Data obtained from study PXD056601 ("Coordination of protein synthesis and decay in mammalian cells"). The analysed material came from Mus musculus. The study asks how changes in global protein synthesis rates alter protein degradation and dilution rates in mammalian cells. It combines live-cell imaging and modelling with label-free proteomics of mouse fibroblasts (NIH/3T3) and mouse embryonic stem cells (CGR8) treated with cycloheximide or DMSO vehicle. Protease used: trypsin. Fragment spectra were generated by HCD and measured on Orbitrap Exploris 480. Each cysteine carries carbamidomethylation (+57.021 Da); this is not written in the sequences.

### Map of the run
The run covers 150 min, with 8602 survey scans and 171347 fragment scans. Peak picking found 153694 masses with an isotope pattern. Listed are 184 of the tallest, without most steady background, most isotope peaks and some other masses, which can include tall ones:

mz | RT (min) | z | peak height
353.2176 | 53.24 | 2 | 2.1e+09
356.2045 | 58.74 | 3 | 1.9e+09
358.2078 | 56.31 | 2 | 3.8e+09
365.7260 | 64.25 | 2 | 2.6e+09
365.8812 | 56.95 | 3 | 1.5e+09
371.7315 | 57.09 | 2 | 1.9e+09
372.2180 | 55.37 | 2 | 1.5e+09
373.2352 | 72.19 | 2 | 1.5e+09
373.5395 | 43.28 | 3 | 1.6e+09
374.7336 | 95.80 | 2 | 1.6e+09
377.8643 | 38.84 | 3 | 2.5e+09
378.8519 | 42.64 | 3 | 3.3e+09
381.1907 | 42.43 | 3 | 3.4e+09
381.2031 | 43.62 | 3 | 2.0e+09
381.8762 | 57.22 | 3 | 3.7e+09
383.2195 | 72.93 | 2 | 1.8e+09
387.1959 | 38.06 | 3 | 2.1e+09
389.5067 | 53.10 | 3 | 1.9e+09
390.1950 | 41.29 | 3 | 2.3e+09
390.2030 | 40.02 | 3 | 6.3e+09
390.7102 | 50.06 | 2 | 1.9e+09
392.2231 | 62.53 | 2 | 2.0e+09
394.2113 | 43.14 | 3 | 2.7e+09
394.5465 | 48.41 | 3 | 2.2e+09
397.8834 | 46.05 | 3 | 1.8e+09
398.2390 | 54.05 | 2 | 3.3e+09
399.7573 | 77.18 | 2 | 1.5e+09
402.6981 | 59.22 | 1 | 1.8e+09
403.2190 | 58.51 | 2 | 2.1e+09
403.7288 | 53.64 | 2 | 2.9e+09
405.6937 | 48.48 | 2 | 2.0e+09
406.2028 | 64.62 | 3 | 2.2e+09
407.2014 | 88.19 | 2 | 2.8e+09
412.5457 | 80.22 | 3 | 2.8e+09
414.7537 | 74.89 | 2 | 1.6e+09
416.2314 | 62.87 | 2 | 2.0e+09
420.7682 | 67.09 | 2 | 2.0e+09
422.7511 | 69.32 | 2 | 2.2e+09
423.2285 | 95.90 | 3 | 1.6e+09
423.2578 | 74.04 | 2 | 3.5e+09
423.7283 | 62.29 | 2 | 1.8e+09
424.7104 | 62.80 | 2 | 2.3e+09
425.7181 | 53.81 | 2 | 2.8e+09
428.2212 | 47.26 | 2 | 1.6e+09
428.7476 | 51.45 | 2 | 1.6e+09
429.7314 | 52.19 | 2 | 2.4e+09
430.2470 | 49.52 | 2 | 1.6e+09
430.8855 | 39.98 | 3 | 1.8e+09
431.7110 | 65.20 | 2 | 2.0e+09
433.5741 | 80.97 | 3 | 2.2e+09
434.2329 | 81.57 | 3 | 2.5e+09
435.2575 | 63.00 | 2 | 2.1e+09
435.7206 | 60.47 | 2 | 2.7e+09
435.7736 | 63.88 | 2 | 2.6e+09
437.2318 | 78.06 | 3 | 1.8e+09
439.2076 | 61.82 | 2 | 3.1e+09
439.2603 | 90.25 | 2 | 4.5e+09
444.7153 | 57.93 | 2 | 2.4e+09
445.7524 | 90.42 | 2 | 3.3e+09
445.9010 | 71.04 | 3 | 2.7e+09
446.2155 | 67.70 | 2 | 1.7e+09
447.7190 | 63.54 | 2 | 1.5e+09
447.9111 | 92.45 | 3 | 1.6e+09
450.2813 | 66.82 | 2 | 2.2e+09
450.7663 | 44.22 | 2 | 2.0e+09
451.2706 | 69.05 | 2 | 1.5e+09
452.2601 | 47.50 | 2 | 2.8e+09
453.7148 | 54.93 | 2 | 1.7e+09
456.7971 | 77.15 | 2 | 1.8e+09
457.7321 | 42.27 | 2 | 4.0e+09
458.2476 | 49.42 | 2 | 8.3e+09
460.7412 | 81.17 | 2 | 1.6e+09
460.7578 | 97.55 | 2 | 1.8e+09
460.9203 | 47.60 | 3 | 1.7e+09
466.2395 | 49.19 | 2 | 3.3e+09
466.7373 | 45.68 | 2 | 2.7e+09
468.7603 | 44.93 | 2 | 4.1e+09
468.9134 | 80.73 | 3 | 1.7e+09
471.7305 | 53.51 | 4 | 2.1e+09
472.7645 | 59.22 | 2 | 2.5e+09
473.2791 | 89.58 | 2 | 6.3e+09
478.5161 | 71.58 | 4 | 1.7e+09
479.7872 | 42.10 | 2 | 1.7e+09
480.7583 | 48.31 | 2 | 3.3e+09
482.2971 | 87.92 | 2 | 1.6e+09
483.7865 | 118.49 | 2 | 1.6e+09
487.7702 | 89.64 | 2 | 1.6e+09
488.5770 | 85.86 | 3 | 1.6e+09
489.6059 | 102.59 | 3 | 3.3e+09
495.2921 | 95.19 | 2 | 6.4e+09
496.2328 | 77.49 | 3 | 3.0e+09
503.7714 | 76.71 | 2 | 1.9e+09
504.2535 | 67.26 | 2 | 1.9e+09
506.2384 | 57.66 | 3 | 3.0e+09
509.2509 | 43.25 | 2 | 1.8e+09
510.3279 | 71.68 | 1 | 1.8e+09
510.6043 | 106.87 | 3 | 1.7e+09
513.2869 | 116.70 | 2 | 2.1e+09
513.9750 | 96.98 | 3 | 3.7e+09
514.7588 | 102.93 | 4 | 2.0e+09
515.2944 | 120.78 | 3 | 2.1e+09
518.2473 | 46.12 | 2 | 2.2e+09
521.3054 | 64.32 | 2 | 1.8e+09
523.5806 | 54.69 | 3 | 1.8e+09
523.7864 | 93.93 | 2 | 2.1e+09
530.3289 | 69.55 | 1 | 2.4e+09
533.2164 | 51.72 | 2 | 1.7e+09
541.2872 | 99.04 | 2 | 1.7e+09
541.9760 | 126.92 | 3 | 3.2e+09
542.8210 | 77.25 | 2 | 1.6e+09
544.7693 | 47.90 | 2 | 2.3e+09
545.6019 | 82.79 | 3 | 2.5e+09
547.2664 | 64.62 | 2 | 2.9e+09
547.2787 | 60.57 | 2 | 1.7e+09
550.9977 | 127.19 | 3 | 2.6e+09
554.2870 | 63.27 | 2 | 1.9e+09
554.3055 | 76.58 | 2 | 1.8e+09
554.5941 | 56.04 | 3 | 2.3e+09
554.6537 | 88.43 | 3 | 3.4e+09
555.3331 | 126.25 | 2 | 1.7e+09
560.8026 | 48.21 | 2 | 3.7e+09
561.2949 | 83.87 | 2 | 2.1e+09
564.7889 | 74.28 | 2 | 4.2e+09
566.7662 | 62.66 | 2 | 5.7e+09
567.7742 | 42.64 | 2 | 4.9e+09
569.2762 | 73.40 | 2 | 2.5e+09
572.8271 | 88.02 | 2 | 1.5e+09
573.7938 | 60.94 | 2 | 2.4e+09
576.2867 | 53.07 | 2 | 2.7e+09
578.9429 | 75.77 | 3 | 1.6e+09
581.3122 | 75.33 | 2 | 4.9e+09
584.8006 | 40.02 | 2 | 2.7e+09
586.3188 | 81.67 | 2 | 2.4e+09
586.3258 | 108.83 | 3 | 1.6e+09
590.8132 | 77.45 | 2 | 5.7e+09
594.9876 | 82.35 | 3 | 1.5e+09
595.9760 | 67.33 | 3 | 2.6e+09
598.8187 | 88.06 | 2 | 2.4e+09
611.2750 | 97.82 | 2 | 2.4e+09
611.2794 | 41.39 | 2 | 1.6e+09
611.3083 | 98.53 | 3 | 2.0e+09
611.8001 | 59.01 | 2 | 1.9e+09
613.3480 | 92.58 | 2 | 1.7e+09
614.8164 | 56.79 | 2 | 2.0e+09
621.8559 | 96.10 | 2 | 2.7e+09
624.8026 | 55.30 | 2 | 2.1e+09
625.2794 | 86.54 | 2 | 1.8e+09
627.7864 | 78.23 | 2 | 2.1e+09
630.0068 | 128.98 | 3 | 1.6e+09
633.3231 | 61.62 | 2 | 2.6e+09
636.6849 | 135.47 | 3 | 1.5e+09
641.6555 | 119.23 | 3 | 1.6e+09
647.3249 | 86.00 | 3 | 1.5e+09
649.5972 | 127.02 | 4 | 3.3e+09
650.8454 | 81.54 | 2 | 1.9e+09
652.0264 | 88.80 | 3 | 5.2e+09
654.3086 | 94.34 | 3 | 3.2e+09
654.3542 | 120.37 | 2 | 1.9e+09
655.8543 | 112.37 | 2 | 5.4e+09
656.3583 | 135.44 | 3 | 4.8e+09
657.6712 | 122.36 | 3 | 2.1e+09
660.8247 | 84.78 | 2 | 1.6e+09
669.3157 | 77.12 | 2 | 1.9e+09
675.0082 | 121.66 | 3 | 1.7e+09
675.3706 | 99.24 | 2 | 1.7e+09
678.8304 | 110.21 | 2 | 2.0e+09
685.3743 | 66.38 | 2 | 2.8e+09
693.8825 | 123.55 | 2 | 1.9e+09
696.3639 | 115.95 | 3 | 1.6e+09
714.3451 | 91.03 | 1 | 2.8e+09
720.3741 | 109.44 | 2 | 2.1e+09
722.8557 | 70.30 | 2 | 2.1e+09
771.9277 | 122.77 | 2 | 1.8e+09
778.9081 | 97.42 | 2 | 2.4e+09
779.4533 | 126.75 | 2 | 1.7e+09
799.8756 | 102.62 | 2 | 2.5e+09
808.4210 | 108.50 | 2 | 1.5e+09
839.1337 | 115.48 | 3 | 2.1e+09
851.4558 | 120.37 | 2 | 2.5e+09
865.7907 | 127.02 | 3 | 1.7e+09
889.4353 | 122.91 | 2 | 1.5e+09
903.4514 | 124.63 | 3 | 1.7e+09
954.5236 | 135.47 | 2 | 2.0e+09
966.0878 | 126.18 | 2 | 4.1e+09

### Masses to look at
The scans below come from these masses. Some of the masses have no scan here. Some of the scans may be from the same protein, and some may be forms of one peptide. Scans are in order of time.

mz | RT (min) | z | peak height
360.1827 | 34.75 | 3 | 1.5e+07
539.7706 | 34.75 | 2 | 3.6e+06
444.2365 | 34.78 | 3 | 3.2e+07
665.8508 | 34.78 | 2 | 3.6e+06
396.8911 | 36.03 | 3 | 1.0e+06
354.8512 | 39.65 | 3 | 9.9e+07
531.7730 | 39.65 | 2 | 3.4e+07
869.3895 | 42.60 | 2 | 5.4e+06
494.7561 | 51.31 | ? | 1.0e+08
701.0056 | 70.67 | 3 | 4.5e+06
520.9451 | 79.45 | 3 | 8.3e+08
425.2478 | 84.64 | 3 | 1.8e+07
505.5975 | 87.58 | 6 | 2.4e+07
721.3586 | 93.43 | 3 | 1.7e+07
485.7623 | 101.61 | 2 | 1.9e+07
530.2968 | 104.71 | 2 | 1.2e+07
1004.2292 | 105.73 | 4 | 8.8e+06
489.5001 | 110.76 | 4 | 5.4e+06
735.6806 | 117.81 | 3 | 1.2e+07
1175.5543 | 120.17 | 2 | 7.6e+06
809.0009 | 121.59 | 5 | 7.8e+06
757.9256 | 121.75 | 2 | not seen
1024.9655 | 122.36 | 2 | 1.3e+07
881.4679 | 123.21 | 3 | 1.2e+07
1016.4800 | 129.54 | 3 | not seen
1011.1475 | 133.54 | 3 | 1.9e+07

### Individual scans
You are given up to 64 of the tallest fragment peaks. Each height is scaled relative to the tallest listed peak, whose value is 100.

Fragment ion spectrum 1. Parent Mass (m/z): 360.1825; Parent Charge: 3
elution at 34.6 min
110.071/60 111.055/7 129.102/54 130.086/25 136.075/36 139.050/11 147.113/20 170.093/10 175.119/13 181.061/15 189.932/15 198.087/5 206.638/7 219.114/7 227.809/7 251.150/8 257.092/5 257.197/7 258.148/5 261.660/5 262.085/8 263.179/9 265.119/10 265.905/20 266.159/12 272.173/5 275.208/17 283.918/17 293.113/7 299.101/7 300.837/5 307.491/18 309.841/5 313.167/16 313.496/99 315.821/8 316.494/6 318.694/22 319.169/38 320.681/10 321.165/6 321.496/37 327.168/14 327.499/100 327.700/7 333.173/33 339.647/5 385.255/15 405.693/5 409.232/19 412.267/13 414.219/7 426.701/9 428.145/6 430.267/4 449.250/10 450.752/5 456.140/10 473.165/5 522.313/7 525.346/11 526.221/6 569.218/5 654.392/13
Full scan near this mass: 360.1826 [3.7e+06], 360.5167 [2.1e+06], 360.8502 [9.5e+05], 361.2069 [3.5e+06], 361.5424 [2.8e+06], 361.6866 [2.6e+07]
Proposed peptide: NM(ox)YELHKK (0.99)
Protein: Eukaryotic translation initiation factor 3 subunit F (Eif3f, Q9DCH4)
Labelled peaks: 147.113 (y1); 275.208 (y2); 412.267 (y3); 206.638 (y3^2+); 525.346 (y4); 263.179 (y4^2+); 654.392 (y5); 327.700 (y5^2+); 409.232 (y6^2+); 262.085 (b2); 129.102 (y1-H2O); 130.086 (y1-NH3); 257.197 (y2-H2O); 318.694 (y5-H2O^2+); 198.087 (b2-CH4SO); 110.071 (H immonium); 136.075 (Y immonium)

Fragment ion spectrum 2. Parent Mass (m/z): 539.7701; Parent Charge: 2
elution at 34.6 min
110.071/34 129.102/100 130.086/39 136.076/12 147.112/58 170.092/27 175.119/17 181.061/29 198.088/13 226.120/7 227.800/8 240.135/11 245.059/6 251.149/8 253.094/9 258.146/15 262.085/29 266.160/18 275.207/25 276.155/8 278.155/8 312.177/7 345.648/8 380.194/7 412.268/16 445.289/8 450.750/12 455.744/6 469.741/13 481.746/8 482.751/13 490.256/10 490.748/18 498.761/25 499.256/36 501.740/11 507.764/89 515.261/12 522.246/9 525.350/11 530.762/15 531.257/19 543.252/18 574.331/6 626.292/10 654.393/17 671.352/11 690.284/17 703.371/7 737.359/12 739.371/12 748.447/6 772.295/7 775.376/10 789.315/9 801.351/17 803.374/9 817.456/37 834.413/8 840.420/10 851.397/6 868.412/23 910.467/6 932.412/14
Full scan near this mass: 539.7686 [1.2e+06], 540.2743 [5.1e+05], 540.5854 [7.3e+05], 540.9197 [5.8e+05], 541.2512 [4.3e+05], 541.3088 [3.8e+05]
The same neutral mass as scan 1, in a different charge state and at about the same time. Shared peaks include scan 1's b2, y1, y2, y3, y4 and y5.
Proposed peptide: NM(ox)YELHKK (0.99)
Protein: Eukaryotic translation initiation factor 3 subunit F (Eif3f, Q9DCH4)
Labelled peaks: 147.112 (y1); 275.207 (y2); 412.268 (y3); 525.350 (y4); 654.393 (y5); 817.456 (y6); 482.751 (y7^2+); 262.085 (b2); 129.102 (y1-H2O); 130.086 (y1-NH3); 450.750 (y7-CH4SO^2+); 198.088 (b2-CH4SO); 245.059 (b2-NH3); 530.762 (p-H2O^2+); 531.257 (p-NH3^2+); 380.194 (int ELH); 543.252 (int YELH); 110.071 (H immonium); 136.076 (Y immonium)

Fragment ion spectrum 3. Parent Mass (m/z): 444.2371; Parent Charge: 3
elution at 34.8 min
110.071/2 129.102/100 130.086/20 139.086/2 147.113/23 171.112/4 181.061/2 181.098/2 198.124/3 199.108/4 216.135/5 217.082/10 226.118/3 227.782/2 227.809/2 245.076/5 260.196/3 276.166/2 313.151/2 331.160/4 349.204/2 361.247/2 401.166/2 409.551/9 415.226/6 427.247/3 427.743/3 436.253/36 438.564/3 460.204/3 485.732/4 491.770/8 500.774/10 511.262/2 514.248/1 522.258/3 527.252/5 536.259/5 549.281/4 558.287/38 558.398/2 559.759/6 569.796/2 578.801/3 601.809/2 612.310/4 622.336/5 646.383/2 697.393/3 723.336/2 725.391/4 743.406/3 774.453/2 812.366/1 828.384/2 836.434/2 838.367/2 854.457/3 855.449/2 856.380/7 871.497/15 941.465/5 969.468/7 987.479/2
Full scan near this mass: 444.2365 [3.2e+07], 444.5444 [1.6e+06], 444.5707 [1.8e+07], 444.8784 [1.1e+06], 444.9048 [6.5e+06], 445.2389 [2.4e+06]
Proposed peptide: SKDEPQRETLK (0.99)
Protein: CD9 antigen (Cd9, P40240)
Labelled peaks: 147.113 (y1); 260.196 (y2); 361.247 (y3); 646.383 (y5); 774.453 (y6); 871.497 (y7); 436.253 (y7^2+); 500.774 (y8^2+); 558.287 (y9^2+); 622.336 (y10^2+); 415.226 (y10^3+); 216.135 (b2); 331.160 (b3); 460.204 (b4); 485.732 (b8^2+); 536.259 (b9^2+); 129.102 (y1-H2O); 130.086 (y1-NH3); 427.247 (y7-H2O^2+); 427.743 (y7-NH3^2+); 491.770 (y8-H2O^2+); 549.281 (y9-H2O^2+); 198.124 (b2-H2O); 199.108 (b2-NH3); 313.151 (b3-H2O); 527.252 (b9-H2O^2+); 438.564 (p-NH3^3+); 217.082 (int DE-CO); 226.118 (int PQ); 245.076 (int DE); 511.262 (int EPQR); 612.310 (int PQRET); 725.391 (int PQRETL)

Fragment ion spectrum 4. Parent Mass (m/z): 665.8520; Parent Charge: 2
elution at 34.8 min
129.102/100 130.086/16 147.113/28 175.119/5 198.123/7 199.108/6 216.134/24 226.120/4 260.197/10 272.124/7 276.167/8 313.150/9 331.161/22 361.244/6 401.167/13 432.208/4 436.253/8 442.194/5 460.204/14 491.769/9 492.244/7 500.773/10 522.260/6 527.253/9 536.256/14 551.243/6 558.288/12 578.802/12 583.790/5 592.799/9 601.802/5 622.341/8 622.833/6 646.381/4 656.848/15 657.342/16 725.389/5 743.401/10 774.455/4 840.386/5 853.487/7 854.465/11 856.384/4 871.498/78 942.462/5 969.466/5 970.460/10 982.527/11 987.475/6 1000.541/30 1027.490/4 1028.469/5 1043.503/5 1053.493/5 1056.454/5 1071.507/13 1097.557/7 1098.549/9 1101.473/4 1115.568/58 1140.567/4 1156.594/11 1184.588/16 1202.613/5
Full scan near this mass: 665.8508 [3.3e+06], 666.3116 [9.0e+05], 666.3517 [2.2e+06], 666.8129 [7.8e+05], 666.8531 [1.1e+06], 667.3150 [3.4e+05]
Same neutral mass as scan 3, in a different charge state and at about the same time. Shared peaks include scan 3's y1, y2, y3, y7, y7^2+, y8^2+, y9^2+ and y10^2+.
Proposed peptide: SKDEPQRETLK (0.99)
Protein: CD9 antigen (Cd9, P40240)
Labelled peaks: 147.113 (y1); 260.197 (y2); 361.244 (y3); 871.498 (y7); 436.253 (y7^2+); 1000.541 (y8); 500.773 (y8^2+); 1115.568 (y9); 558.288 (y9^2+); 622.341 (y10^2+); 216.134 (b2); 331.161 (b3); 460.204 (b4); 970.460 (b8); 1071.507 (b9); 536.256 (b9^2+); 1184.588 (b10); 592.799 (b10^2+); 129.102 (y1-H2O); 130.086 (y1-NH3); 853.487 (y7-H2O); 854.465 (y7-NH3); 982.527 (y8-H2O); 491.769 (y8-H2O^2+); 1097.557 (y9-H2O); 1098.549 (y9-NH3); 198.123 (b2-H2O); 199.108 (b2-NH3); 313.150 (b3-H2O); 442.194 (b4-H2O); 1053.493 (b9-H2O); 527.253 (b9-H2O^2+); 583.790 (b10-H2O^2+); 432.208 (a4); 942.462 (a8); 1156.594 (a10); 656.848 (p-H2O^2+); 657.342 (p-NH3^2+); 226.120 (int PQ); 725.389 (int PQRETL)

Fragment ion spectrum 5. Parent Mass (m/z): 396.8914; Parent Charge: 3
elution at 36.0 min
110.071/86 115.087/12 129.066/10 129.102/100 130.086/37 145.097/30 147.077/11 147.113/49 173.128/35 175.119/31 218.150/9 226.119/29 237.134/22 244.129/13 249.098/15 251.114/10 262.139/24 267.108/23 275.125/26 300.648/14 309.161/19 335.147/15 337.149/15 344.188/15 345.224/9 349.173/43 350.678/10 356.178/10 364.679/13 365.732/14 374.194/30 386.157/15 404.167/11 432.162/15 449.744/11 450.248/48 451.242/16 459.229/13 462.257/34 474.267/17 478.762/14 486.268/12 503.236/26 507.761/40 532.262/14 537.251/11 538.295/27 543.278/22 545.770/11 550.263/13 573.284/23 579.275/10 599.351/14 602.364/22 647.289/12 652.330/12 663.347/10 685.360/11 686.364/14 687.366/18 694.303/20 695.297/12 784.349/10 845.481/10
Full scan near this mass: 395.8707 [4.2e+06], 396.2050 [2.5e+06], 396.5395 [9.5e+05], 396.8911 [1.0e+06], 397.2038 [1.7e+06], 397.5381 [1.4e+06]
Proposed peptide: LTEDKKEGLR (0.90)
Protein: Histone-lysine N-methyltransferase SMYD3 (Smyd3, Q9CWR2)
Labelled peaks: 175.119 (y1); 345.224 (y3); 474.267 (y4); 602.364 (y5); 365.732 (y6^2+); 845.481 (y7); 538.295 (y9^2+); 344.188 (b3); 451.242 (b8^2+); 478.762 (y8-H2O^2+)
Likely interfering peptide: VHHEPQLSDK, charge 3, m/z 397.20; its peaks: 147.113 (y1); 237.134 (b2); 262.139 (y2); 349.173 (y3); 374.194 (b3); 462.257 (y4); 503.236 (b4); 687.366 (y6)

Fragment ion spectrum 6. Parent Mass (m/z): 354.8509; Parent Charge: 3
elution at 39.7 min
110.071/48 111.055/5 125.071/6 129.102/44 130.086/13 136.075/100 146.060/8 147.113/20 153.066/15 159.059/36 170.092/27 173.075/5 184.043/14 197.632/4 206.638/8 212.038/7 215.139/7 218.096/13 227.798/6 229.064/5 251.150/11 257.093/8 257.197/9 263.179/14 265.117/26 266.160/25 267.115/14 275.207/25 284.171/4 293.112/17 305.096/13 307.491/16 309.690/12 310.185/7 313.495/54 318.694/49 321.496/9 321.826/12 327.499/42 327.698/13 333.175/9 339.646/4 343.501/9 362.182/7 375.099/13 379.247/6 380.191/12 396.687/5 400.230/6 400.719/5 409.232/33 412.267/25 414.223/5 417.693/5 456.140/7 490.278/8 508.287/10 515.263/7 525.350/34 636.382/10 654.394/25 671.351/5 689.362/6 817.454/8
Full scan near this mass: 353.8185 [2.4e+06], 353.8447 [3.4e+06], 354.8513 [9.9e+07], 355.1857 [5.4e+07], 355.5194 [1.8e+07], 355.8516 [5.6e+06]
Compared with scan 2, the neutral mass is about 15.99 Da lighter. Shared peaks include scan 2's y1, y2, y3, y4, y5 and y6.
Proposed peptide: NMYELHKK (0.99)
Protein: Eukaryotic translation initiation factor 3 subunit F (Eif3f, Q9DCH4)
Labelled peaks: 147.113 (y1); 275.207 (y2); 412.267 (y3); 206.638 (y3^2+); 525.350 (y4); 263.179 (y4^2+); 654.394 (y5); 327.698 (y5^2+); 817.454 (y6); 409.232 (y6^2+); 129.102 (y1-H2O); 130.086 (y1-NH3); 257.197 (y2-H2O); 636.382 (y5-H2O); 318.694 (y5-H2O^2+); 400.230 (y6-H2O^2+); 400.719 (y6-NH3^2+); 229.064 (b2-NH3); 218.096 (a2); 251.150 (int LH); 265.117 (int YE-CO); 266.160 (int HK); 293.112 (int YE); 362.182 (int ELH-H2O); 379.247 (int LHK); 380.191 (int ELH); 508.287 (int ELHK); 110.071 (H immonium); 136.075 (Y immonium)

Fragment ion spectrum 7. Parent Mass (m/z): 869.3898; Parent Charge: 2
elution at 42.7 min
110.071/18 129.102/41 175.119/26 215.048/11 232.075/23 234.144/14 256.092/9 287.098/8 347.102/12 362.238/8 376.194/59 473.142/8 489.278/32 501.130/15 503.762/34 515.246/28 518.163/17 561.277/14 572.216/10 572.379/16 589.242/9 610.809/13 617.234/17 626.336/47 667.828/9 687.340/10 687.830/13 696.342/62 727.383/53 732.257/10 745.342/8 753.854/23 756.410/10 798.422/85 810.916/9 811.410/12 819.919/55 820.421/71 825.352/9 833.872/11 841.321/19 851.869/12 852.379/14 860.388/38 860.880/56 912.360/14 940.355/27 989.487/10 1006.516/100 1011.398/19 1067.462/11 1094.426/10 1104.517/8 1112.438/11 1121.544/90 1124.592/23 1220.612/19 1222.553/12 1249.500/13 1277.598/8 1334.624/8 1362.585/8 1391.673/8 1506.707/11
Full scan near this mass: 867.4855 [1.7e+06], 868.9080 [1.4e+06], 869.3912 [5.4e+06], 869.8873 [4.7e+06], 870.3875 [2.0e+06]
Proposed peptide: ACDGNVDHAATHISNR (0.99)
Protein: NEDD8 ultimate buster 1 (Nub1, P54729)
Labelled peaks: 175.119 (y1); 376.194 (y3); 489.278 (y4); 626.336 (y5); 727.383 (y6); 798.422 (y7); 1006.516 (y9); 503.762 (y9^2+); 1121.544 (y10); 561.277 (y10^2+); 1220.612 (y11); 610.809 (y11^2+); 667.828 (y12^2+); 1391.673 (y13); 696.342 (y13^2+); 1506.707 (y14); 753.854 (y14^2+); 833.872 (y15^2+); 232.075 (b2); 347.102 (b3); 518.163 (b5); 617.234 (b6); 732.257 (b7); 940.355 (b9); 1011.398 (b10); 1112.438 (b11); 1249.500 (b12); 1362.585 (b13); 989.487 (y9-NH3); 1104.517 (y10-NH3); 687.340 (y13-H2O^2+); 687.830 (y13-NH3^2+); 745.342 (y14-NH3^2+); 825.352 (y15-NH3^2+); 1094.426 (b11-H2O); 589.242 (a6); 912.360 (a9); 860.388 (p-H2O^2+); 860.880 (p-NH3^2+); 287.098 (int DGN); 110.071 (H immonium)

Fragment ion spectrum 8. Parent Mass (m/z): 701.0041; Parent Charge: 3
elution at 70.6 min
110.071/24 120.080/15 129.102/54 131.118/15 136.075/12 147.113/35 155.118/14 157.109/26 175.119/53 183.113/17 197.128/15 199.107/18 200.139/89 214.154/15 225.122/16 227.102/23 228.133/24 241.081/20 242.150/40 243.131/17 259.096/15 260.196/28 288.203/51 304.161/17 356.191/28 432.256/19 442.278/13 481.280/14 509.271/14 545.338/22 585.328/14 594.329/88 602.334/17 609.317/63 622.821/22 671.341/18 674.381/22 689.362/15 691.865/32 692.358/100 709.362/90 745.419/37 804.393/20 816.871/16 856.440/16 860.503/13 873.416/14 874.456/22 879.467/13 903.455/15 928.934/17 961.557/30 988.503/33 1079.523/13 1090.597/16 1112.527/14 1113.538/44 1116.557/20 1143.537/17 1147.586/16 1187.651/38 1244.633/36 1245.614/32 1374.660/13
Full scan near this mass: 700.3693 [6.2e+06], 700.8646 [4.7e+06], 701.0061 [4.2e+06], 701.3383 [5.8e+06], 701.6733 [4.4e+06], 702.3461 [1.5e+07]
Proposed peptide: NLQLEEEEQNEAELKER (0.99)
Protein: NEDD8 ultimate buster 1 (Nub1, P54729)
Labelled peaks: 175.119 (y1); 304.161 (y2); 432.256 (y3); 545.338 (y4); 674.381 (y5); 745.419 (y6); 874.456 (y7); 988.503 (y8); 1116.557 (y9); 1245.614 (y10); 1374.660 (y11); 816.871 (y13^2+); 873.416 (y14^2+); 228.133 (b2); 356.191 (b3); 157.109 (y1-H2O); 856.440 (y7-H2O); 928.934 (y15-NH3^2+); 200.139 (a2)

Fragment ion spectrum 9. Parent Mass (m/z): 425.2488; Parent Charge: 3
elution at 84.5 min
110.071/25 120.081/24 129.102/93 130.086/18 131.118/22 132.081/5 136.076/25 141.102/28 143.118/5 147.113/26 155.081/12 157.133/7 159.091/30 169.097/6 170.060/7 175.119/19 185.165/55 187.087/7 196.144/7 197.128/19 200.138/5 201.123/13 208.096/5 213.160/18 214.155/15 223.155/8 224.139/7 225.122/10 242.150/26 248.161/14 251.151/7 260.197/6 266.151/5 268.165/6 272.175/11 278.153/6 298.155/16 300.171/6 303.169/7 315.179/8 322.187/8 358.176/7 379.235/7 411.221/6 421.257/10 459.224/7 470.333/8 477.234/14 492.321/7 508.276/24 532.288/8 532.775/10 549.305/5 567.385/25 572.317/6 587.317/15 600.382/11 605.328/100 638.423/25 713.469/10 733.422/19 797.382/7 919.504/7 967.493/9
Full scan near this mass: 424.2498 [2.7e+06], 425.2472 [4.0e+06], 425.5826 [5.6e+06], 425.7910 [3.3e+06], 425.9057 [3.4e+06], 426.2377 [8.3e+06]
Proposed peptide: IQLWKPPYTK (0.99)
Protein: NEDD8 ultimate buster 1 (Nub1, P54729)
Labelled peaks: 147.113 (y1); 248.161 (y2); 411.221 (y3); 508.276 (y4); 605.328 (y5); 303.169 (y5^2+); 733.422 (y6); 919.504 (y7); 242.150 (b2); 129.102 (y1-H2O); 130.086 (y1-NH3); 587.317 (y5-H2O); 572.317 (y9-NH3^2+); 224.139 (b2-H2O); 225.122 (b2-NH3); 214.155 (a2); 358.176 (int PPY); 459.224 (int PPYT); 136.076 (Y immonium); 159.091 (W immonium)

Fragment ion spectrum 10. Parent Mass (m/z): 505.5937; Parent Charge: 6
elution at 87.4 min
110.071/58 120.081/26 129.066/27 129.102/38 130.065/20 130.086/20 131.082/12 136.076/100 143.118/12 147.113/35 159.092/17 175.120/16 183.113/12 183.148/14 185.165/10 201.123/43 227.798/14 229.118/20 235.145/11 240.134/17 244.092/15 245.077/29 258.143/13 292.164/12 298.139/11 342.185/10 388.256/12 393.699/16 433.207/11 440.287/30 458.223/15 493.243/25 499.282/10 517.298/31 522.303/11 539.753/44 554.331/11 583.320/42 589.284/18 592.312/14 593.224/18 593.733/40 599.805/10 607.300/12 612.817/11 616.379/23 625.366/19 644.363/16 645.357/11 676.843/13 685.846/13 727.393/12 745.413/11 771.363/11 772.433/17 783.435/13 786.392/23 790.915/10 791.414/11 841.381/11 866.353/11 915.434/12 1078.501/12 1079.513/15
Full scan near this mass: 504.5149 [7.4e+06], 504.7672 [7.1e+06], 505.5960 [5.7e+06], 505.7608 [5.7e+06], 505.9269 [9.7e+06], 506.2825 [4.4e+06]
Proposed peptide: GADINAPDKHHITPLLSAVYEGHVSCVK (0.90)
Protein: Myotrophin (Mtpn, P62774)
Labelled peaks: 147.113 (y1); 493.243 (y4); 592.312 (y5); 786.392 (y7); 393.699 (y7^2+); 915.434 (y8); 458.223 (y8^2+); 1078.501 (y9); 539.753 (y9^2+); 589.284 (y10^2+); 129.066 (b2); 244.092 (b3); 685.846 (b13^2+); 790.915 (b15^2+); 129.102 (y1-H2O); 130.086 (y1-NH3); 433.207 (b9-NH3^2+); 676.843 (b13-H2O^2+); 240.134 (int SAV-H2O); 258.143 (int SAV); 110.071 (H immonium); 136.076 (Y immonium); 791.414 (b15^2+ M+1); 1079.513 (y9 M+1)

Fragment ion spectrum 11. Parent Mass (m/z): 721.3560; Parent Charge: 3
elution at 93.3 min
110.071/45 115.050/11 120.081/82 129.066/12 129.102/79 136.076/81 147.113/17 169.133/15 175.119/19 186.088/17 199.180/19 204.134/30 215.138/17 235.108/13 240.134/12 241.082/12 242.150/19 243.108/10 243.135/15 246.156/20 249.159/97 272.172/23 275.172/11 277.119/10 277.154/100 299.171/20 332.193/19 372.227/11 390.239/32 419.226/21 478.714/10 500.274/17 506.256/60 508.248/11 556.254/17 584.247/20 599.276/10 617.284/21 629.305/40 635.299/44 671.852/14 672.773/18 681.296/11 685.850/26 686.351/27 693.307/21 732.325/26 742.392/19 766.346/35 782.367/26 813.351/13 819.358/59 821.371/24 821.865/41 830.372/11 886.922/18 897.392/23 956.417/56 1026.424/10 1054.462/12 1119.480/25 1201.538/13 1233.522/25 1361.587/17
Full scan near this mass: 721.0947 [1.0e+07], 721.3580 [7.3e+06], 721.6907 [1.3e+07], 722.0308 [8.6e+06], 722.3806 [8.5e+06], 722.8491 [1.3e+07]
Proposed peptide: LYLLQGIQNYHSGNGEEAR (0.99)
Protein: NEDD8 ultimate buster 1 (Nub1, P54729)
Labelled peaks: 175.119 (y1); 246.156 (y2); 732.325 (y7); 819.358 (y8); 956.417 (y9); 478.714 (y9^2+); 1119.480 (y10); 1233.522 (y11); 1361.587 (y12); 681.296 (y12^2+); 766.346 (y14^2+); 830.372 (y15^2+); 886.922 (y16^2+); 629.305 (y17^3+); 277.154 (b2); 390.239 (b3); 821.371 (y15-H2O^2+); 821.865 (y15-NH3^2+); 372.227 (b3-H2O); 249.159 (a2); 186.088 (int QG); 242.150 (int LQ); 243.108 (int QN); 299.171 (int LQG); 110.071 (H immonium); 136.076 (Y immonium)
Likely interfering peptide: LEKEIETYHNLLEGGQEDFESSGAGK, charge 4, m/z 720.84; its peaks: 147.113 (y1); 204.134 (y2); 243.135 (b2); 275.172 (y3); 332.193 (y4); 419.226 (y5); 500.274 (b4); 506.256 (y6); 635.299 (y7); 742.392 (b6); 782.367 (y8); 897.392 (y9)

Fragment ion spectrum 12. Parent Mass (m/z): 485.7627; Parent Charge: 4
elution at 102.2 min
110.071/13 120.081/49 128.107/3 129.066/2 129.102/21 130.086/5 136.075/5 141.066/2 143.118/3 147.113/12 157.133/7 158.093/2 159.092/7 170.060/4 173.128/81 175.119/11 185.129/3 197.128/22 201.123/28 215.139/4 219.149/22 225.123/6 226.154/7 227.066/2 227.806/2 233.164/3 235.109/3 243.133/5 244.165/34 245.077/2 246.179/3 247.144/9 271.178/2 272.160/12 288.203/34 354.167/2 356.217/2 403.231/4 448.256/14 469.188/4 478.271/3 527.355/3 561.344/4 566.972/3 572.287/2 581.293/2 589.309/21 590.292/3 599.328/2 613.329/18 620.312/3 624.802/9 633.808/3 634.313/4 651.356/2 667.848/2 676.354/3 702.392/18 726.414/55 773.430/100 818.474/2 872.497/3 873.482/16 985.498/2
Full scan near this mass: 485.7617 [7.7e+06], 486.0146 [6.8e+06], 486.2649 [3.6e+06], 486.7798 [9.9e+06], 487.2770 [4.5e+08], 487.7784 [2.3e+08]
Proposed peptide: ELED(-h2o)FKLQHGSILGFPK (0.50) / ELE(-h2o)DFKLQHGSILGFPK (0.35) / something unlisted (0.15)
Positional isomers that this scan does not fully resolve.
Protein: Glutamate dehydrogenase 1, mitochondrial (Glud1, P26443)
Labelled peaks (top candidate): 147.113 (y1); 244.165 (y2); 448.256 (y4); 561.344 (y5); 818.474 (y8); 478.271 (y9^2+); 243.133 (b2); 469.188 (b4); 985.498 (b8); 590.292 (b10^2+); 633.808 (b11^2+); 129.102 (y1-H2O); 130.086 (y1-NH3); 226.154 (y2-H2O); 225.123 (b2-H2O); 354.167 (b3-H2O); 581.293 (b10-H2O^2+); 624.802 (b11-H2O^2+); 215.139 (a2); 110.071 (H immonium); 120.081 (F immonium); 634.313 (b11^2+ M+1)

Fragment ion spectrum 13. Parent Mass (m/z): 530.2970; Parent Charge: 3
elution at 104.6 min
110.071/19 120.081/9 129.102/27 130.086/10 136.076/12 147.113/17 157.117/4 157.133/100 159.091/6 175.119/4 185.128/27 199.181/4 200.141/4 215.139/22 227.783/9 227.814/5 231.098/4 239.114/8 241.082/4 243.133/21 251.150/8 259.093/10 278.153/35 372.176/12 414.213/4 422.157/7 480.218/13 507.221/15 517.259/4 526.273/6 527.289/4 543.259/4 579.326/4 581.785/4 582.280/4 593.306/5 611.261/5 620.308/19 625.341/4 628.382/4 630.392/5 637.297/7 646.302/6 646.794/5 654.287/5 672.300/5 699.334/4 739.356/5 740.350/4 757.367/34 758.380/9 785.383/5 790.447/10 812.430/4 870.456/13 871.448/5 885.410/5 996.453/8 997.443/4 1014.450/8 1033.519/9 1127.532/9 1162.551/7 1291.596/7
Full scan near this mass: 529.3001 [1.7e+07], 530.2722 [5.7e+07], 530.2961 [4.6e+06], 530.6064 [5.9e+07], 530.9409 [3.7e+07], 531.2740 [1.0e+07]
Proposed peptide: not identified
Seems to contain ions of: AIIEEYLHLNDMK, charge 3, m/z 530.27; its peaks: 147.113 (y1); 185.128 (b2); 278.153 (y2); 507.221 (y4); 620.308 (y5); 757.367 (y6); 870.456 (y7); 1033.519 (y8); 1162.551 (y9); 1291.596 (y10)

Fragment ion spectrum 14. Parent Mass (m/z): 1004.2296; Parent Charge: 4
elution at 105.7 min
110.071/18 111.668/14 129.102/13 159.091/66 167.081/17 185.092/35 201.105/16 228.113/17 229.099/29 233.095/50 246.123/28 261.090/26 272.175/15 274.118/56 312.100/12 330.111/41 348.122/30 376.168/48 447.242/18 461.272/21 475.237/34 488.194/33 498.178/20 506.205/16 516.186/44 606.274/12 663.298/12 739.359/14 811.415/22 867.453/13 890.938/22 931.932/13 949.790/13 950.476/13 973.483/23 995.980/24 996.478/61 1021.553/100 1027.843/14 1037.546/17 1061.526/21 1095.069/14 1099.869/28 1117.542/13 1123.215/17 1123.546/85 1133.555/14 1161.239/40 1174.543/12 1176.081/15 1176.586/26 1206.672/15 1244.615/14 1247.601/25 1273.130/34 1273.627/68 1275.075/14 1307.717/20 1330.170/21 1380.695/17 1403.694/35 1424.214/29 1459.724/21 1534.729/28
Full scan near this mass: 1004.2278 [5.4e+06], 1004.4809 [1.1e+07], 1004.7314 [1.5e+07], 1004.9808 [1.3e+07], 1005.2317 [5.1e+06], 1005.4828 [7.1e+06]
Proposed peptide: EMSWIADTYASTIGHYDINAHACVTGKPISQGGIHGR (0.90)
Protein: Glutamate dehydrogenase 1, mitochondrial (Glud1, P26443)
Labelled peaks: 811.415 (y8); 1021.553 (y10); 1206.672 (y12); 1307.717 (y13); 1176.081 (y22^2+); 1244.615 (y23^2+); 1273.130 (y24^2+); 1123.215 (y32^3+); 261.090 (b2); 348.122 (b3); 330.111 (b3-H2O); 516.186 (b4-H2O); 233.095 (a2); 110.071 (H immonium); 159.091 (W immonium); 1176.586 (y22^2+ M+1); 1273.627 (y24^2+ M+1)

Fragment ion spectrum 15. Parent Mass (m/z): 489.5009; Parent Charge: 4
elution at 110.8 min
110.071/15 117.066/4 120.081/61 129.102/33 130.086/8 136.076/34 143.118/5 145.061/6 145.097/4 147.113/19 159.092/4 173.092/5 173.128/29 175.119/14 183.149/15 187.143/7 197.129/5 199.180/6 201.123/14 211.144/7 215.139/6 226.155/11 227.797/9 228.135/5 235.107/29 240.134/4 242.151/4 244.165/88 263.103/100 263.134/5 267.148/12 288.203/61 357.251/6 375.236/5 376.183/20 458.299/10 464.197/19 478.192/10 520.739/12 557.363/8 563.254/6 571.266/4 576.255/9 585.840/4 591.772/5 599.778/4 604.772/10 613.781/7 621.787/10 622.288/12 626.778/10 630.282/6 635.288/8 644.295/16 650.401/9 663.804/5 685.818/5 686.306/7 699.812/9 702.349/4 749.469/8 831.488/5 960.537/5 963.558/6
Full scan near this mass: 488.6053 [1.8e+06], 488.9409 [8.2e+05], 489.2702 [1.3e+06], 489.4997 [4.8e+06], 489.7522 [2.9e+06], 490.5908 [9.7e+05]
Proposed peptide: unassigned

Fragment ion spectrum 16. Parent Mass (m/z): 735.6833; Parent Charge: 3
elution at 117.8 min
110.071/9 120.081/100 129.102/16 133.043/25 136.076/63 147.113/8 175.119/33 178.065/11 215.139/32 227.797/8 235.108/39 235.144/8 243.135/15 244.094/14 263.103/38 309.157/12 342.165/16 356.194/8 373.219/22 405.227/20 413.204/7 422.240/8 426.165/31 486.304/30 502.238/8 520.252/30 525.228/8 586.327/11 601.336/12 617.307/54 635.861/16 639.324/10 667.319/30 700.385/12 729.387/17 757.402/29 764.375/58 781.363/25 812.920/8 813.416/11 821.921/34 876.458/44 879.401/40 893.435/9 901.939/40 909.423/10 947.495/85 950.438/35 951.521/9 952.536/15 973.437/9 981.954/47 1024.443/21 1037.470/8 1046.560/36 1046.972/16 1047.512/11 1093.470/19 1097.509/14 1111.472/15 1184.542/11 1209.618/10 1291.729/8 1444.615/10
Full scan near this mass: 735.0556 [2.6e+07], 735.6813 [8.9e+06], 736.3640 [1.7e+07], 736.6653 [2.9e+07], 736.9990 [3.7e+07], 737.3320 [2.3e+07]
Proposed peptide: LECCENEVENIIEEIRR (0.99)
Protein: NEDD8 ultimate buster 1 (Nub1, P54729)
Labelled peaks: 175.119 (y1); 586.327 (y9^2+); 635.861 (y10^2+); 700.385 (y11^2+); 757.402 (y12^2+); 821.921 (y13^2+); 901.939 (y14^2+); 981.954 (y15^2+); 243.135 (b2); 812.920 (y13-H2O^2+); 813.416 (y13-NH3^2+); 893.435 (y14-NH3^2+); 973.437 (y15-NH3^2+); 1037.470 (y16-H2O^2+); 215.139 (a2); 133.043 (C(cam) immonium)
Likely interfering peptide: RDFTFNQDSFADFPDMVR, charge 3, m/z 736.66; its peaks: 405.227 (y3); 520.252 (b4); 617.307 (y5); 667.319 (b5); 764.375 (y6); 781.363 (b6); 879.401 (y7); 909.423 (b7); 950.438 (y8); 1024.443 (b8); 1097.509 (y9); 1184.542 (y10); 1444.615 (b12)

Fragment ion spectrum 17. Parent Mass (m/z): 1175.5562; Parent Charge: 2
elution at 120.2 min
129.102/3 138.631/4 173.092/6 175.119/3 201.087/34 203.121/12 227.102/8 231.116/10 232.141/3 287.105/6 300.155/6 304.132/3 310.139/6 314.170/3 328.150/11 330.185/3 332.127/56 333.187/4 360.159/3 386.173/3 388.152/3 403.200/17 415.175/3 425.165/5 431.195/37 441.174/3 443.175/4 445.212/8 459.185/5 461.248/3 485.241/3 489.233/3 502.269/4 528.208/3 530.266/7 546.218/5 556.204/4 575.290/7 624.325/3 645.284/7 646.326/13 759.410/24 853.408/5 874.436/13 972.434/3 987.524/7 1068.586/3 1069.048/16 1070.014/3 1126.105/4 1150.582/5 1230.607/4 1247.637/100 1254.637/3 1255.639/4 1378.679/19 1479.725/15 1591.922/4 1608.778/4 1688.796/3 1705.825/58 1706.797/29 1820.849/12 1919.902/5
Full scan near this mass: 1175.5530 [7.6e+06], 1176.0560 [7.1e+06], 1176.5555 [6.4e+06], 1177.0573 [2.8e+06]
Proposed peptide: AEMVVDPETMPYLDIANQTGR (0.99)
Protein: NEDD8 ultimate buster 1 (Nub1, P54729)
Labelled peaks: 175.119 (y1); 232.141 (y2); 333.187 (y3); 461.248 (y4); 575.290 (y5); 646.326 (y6); 759.410 (y7); 874.436 (y8); 987.524 (y9); 1150.582 (y10); 1247.637 (y11); 624.325 (y11^2+); 1378.679 (y12); 1479.725 (y13); 1608.778 (y14); 1705.825 (y15); 853.408 (y15^2+); 1820.849 (y16); 1919.902 (y17); 201.087 (b2); 332.127 (b3); 431.195 (b4); 530.266 (b5); 645.284 (b6); 972.434 (b9); 1230.607 (y11-NH3); 1688.796 (y15-NH3); 173.092 (a2); 304.132 (a3); 403.200 (a4); 502.269 (a5); 203.121 (int MV-CO); 227.102 (int PE); 231.116 (int MV); 300.155 (int DIA); 310.139 (int PET-H2O); 314.170 (int VVD); 328.150 (int PET); 330.185 (int MVV); 360.159 (int EMV); 443.175 (int DPET); 445.212 (int MVVD); 489.233 (int PYLD)

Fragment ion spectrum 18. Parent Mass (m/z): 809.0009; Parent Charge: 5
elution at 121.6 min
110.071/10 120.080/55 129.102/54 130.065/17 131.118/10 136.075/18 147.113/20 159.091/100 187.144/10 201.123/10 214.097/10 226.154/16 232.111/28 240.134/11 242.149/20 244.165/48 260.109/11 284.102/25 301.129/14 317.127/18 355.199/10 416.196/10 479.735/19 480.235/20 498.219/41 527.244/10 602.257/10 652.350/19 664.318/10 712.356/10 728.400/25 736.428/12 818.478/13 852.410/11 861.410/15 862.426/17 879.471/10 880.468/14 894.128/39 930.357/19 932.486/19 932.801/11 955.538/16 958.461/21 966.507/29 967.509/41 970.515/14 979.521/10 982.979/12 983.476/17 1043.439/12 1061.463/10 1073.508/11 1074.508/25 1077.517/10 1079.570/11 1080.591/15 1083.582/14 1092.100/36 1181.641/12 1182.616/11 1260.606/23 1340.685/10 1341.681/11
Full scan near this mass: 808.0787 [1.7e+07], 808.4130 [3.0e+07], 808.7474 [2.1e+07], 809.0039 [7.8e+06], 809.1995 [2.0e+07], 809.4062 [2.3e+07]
Proposed peptide: CVGVGESDGSIWNPDGIDPKELEDFKLQHGSILGFPK (0.90)
Protein: Glutamate dehydrogenase 1, mitochondrial (Glud1, P26443)
Labelled peaks: 147.113 (y1); 244.165 (y2); 818.478 (y8); 955.538 (y9); 1083.582 (y10); 736.428 (y13^2+); 979.521 (y17^2+); 1092.100 (y19^2+); 728.400 (y19^3+); 1340.685 (y24^2+); 894.128 (y24^3+); 260.109 (b2); 317.127 (b3); 416.196 (b4); 602.257 (b6); 1061.463 (b11); 129.102 (y1-H2O); 226.154 (y2-H2O); 970.515 (y17-H2O^2+); 930.357 (b10-H2O); 1043.439 (b11-H2O); 232.111 (a2); 201.123 (int SI); 242.149 (int LQ); 301.129 (int WN); 355.199 (int PKE); 498.219 (int PDGID); 110.071 (H immonium); 120.080 (F immonium); 159.091 (W immonium)

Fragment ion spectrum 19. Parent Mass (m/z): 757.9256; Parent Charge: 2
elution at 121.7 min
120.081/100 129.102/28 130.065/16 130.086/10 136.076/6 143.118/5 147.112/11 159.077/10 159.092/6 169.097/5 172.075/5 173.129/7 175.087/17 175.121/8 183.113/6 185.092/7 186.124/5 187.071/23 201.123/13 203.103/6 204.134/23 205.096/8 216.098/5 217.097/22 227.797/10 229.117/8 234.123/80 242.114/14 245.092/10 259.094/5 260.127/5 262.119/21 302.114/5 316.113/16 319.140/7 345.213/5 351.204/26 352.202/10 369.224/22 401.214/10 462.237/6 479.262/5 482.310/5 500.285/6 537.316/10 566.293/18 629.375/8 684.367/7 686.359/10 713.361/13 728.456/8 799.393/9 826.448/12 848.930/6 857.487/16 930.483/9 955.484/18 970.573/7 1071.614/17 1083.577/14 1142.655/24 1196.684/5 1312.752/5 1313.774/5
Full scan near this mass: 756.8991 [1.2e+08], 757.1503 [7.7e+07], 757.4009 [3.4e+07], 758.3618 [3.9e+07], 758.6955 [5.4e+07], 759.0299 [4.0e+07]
Proposed peptide: TTGIATIEVFLPPR (0.90)
Protein: NEDD8 ultimate buster 1 (Nub1, P54729)
Labelled peaks: 175.121 (y1); 369.224 (y3); 482.310 (y4); 629.375 (y5); 728.456 (y6); 857.487 (y7); 970.573 (y8); 1071.614 (y9); 1142.655 (y10); 1312.752 (y12); 203.103 (b2); 260.127 (b3); 352.202 (y3-NH3); 185.092 (b2-H2O); 242.114 (b3-H2O); 120.081 (F immonium)
Likely interfering peptide: NFGEEVDDGNLKELFSQFGK, charge 3, m/z 758.36; its peaks: 147.112 (y1); 204.134 (y2); 262.119 (b2); 319.140 (b3); 351.204 (y3); 479.262 (y4); 566.293 (y5); 713.361 (y6); 826.448 (y7); 955.484 (y8); 1083.577 (y9)

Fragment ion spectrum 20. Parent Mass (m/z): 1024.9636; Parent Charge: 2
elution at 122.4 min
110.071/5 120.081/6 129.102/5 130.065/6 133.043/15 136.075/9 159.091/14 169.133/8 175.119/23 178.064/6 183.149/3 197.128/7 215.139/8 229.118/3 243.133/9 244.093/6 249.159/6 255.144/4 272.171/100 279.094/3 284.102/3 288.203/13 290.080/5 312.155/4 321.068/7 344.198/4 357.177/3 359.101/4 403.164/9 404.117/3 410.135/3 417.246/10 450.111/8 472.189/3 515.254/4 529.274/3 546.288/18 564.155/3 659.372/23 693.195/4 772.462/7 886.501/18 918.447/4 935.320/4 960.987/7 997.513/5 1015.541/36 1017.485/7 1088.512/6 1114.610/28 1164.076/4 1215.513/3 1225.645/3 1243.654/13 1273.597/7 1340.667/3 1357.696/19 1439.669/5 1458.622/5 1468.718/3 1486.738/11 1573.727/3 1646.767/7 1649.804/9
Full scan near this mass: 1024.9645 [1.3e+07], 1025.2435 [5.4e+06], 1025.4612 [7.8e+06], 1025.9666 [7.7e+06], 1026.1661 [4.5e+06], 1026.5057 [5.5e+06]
Proposed peptide: LECCENEVENIIEEIR (0.99)
Protein: NEDD8 ultimate buster 1 (Nub1, P54729)
Labelled peaks: 175.119 (y1); 288.203 (y2); 417.246 (y3); 546.288 (y4); 659.372 (y5); 772.462 (y6); 886.501 (y7); 1015.541 (y8); 1114.610 (y9); 1243.654 (y10); 1357.696 (y11); 1486.738 (y12); 1646.767 (y13); 243.133 (b2); 403.164 (b3); 935.320 (b7); 1225.645 (y10-H2O); 1340.667 (y11-NH3); 1468.718 (y12-H2O); 215.139 (a2); 229.118 (int EV); 244.093 (int EN); 290.080 (int EC); 321.068 (int CC); 357.177 (int ENI); 450.111 (int ECC); 564.155 (int CCEN); 133.043 (C(cam) immonium)

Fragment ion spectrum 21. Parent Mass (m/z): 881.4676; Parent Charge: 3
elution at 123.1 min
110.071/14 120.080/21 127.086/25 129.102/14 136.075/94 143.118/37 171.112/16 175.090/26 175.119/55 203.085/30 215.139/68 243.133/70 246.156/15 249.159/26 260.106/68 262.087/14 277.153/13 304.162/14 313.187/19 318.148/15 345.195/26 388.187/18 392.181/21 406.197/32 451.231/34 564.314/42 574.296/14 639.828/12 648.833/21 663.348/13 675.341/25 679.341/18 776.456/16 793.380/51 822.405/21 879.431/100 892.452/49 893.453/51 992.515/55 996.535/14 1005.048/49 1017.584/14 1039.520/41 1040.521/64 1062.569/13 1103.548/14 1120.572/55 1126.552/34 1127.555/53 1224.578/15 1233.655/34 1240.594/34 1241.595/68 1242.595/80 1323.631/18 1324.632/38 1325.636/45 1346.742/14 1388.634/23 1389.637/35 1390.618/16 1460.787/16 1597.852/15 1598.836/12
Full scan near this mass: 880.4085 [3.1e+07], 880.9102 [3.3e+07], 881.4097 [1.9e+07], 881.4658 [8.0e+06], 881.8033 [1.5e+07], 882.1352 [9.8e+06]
Proposed peptide: ELYIDPSKVHNLLQLGFTAQEAR (0.99)
Protein: NEDD8 ultimate buster 1 (Nub1, P54729)
Labelled peaks: 175.119 (y1); 246.156 (y2); 574.296 (y5); 675.341 (y6); 822.405 (y7); 879.431 (y8); 992.515 (y9); 1120.572 (y10); 1233.655 (y11); 1346.742 (y12); 1460.787 (y13); 1597.852 (y14); 1005.048 (y18^2+); 1062.569 (y19^2+); 243.133 (b2); 406.197 (b3); 648.833 (b11^2+); 1103.548 (y10-NH3); 996.535 (y18-NH3^2+); 388.187 (b3-H2O); 639.828 (b11-H2O^2+); 215.139 (a2); 143.118 (int LG-CO); 171.112 (int LG); 249.159 (int LY-CO); 277.153 (int LY); 313.187 (int PSK); 392.181 (int YID); 110.071 (H immonium); 120.080 (F immonium); 136.075 (Y immonium)

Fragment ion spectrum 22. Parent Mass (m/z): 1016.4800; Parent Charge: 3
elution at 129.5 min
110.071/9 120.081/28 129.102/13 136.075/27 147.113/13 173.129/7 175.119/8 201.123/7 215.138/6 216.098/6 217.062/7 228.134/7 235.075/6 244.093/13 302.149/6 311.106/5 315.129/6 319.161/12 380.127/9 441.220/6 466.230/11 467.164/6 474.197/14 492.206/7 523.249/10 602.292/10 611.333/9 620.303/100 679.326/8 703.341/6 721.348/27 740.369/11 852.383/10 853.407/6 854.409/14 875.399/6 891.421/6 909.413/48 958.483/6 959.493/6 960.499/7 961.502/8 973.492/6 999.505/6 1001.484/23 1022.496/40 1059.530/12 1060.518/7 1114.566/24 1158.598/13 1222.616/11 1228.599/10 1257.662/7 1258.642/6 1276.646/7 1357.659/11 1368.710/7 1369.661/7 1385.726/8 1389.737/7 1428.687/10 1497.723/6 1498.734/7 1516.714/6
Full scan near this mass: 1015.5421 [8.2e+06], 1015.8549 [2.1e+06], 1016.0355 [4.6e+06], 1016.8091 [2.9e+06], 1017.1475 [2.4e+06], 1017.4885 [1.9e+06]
Proposed peptide: GVFHGIENFINEASYM(ox)SILGMTPGFGDK (0.99)
Protein: Glutamate dehydrogenase 1, mitochondrial (Glud1, P26443)
Labelled peaks: 147.113 (y1); 319.161 (y3); 466.230 (y4); 523.249 (y5); 620.303 (y6); 721.348 (y7); 852.383 (y8); 909.413 (y9); 1022.496 (y10); 1222.616 (y12); 1369.661 (y13); 441.220 (b4); 611.333 (b6); 740.369 (b7); 854.409 (b8); 1001.484 (b9); 1114.566 (b10); 1228.599 (b11); 1357.659 (b12); 679.326 (b12^2+); 1428.687 (b13); 602.292 (y6-H2O); 703.341 (y7-H2O); 1497.723 (b14-H2O); 129.102 (a2); 973.492 (a9); 173.129 (int SI-CO); 201.123 (int SI); 216.098 (int EN-CO); 217.062 (int M(ox)S-H2O); 228.134 (int IN); 235.075 (int M(ox)S); 244.093 (int EN); 302.149 (int PGF); 311.106 (int YM(ox)); 315.129 (int NEA); 474.197 (int PGFGD); 110.071 (H immonium); 120.081 (F immonium); 136.075 (Y immonium); 1498.734 (b14-H2O M+1)

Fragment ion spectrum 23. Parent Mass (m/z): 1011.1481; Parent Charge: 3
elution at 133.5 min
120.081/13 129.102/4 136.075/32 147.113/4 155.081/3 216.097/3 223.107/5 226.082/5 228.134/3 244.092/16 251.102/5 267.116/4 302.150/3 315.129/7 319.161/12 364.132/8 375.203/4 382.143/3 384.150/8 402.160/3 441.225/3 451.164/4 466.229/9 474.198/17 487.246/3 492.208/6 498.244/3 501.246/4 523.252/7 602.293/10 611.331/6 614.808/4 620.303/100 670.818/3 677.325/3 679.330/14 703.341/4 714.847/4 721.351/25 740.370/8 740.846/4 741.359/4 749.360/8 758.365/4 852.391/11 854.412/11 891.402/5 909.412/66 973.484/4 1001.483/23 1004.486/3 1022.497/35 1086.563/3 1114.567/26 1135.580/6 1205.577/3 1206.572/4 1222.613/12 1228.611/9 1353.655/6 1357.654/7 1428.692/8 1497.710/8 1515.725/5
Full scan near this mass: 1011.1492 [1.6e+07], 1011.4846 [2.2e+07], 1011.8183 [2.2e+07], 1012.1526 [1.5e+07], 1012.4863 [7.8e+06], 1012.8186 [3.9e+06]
Relative to scan 22, the neutral mass is about 16.00 Da lighter. Recurring here: that scan's y4, y5, y6, y7, y8, y9, y10 and y12. Shifted by that mass: scan 22's y13 to 1353.655.
Proposed peptide: GVFHGIENFINEASYMSILGMTPGFGDK (0.99)
Protein: Glutamate dehydrogenase 1, mitochondrial (Glud1, P26443)
Labelled peaks: 147.113 (y1); 319.161 (y3); 466.229 (y4); 523.252 (y5); 620.303 (y6); 721.351 (y7); 852.391 (y8); 909.412 (y9); 1022.497 (y10); 1135.580 (y11); 1222.613 (y12); 1353.655 (y13); 677.325 (y13^2+); 441.225 (b4); 498.244 (b5); 611.331 (b6); 740.370 (b7); 854.412 (b8); 1001.483 (b9); 501.246 (b9^2+); 1114.567 (b10); 1228.611 (b11); 614.808 (b11^2+); 1357.654 (b12); 679.330 (b12^2+); 1428.692 (b13); 714.847 (b13^2+); 1515.725 (b14); 758.365 (b14^2+); 1206.572 (b22^2+); 602.293 (y6-H2O); 703.341 (y7-H2O); 891.402 (y9-H2O); 1004.486 (y10-H2O); 1205.577 (y12-NH3); 670.818 (b12-NH3^2+); 1497.710 (b14-H2O); 749.360 (b14-H2O^2+); 129.102 (a2); 973.484 (a9); 155.081 (int PG); 216.097 (int EN-CO); 223.107 (int SY-CO); 226.082 (int EN-H2O); 228.134 (int IN); 244.092 (int EN); 251.102 (int SY); 302.150 (int LGM); 315.129 (int NEA); 364.132 (int SYM-H2O); 375.203 (int NFI); 382.143 (int SYM); 402.160 (int NEAS); 474.198 (int PGFGD); 120.081 (F immonium); 136.075 (Y immonium)

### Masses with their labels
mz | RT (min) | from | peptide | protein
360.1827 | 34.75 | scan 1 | NM(ox)YELHKK | Eif3f
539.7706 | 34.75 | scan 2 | NM(ox)YELHKK | Eif3f
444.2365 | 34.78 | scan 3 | SKDEPQRETLK | Cd9
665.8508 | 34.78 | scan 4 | SKDEPQRETLK | Cd9
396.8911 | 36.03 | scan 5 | LTEDKKEGLR | Smyd3
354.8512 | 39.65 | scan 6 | NMYELHKK | Eif3f
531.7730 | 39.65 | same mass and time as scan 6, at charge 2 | NMYELHKK | Eif3f
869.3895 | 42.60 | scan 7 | ACDGNVDHAATHISNR | Nub1
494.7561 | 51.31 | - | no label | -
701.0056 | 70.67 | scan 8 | NLQLEEEEQNEAELKER | Nub1
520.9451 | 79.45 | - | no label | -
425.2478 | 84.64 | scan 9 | IQLWKPPYTK | Nub1
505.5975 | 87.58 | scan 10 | GADINAPDKHHITPLLSAVYEGHVSCVK | Mtpn
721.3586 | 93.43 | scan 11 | LYLLQGIQNYHSGNGEEAR | Nub1
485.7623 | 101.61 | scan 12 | ELED(-h2o)FKLQHGSILGFPK (site uncertain) | Glud1
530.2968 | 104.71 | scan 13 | no label | -
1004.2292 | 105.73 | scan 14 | EMSWIADTYASTIGHYDINAHACVTGKPISQGGIHGR | Glud1
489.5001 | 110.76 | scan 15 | no label | -
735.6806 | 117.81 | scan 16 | LECCENEVENIIEEIRR | Nub1
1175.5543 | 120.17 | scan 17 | AEMVVDPETMPYLDIANQTGR | Nub1
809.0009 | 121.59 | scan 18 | CVGVGESDGSIWNPDGIDPKELEDFKLQHGSILGFPK | Glud1
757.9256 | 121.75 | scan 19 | TTGIATIEVFLPPR | Nub1
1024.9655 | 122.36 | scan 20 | LECCENEVENIIEEIR | Nub1
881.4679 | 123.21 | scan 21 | ELYIDPSKVHNLLQLGFTAQEAR | Nub1
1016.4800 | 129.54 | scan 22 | GVFHGIENFINEASYM(ox)SILGMTPGFGDK | Glud1
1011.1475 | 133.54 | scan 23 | GVFHGIENFINEASYMSILGMTPGFGDK | Glud1

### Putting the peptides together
- Scans 7, 8, 9, 11, 16, 17, 19, 20 and 21: 9 peptides of NEDD8 ultimate buster 1 (Nub1, P54729). These scans cover residues 20-29, 49-65, 79-92, 169-185, 201-221, 341-359, 371-393 and 398-413 of its 614 residues.
- Scans 12, 14, 18, 22 and 23: 4 peptides of Glutamate dehydrogenase 1, mitochondrial (Glud1, P26443). These scans cover residues 232-268, 275-302 and 327-363 of its 558 residues.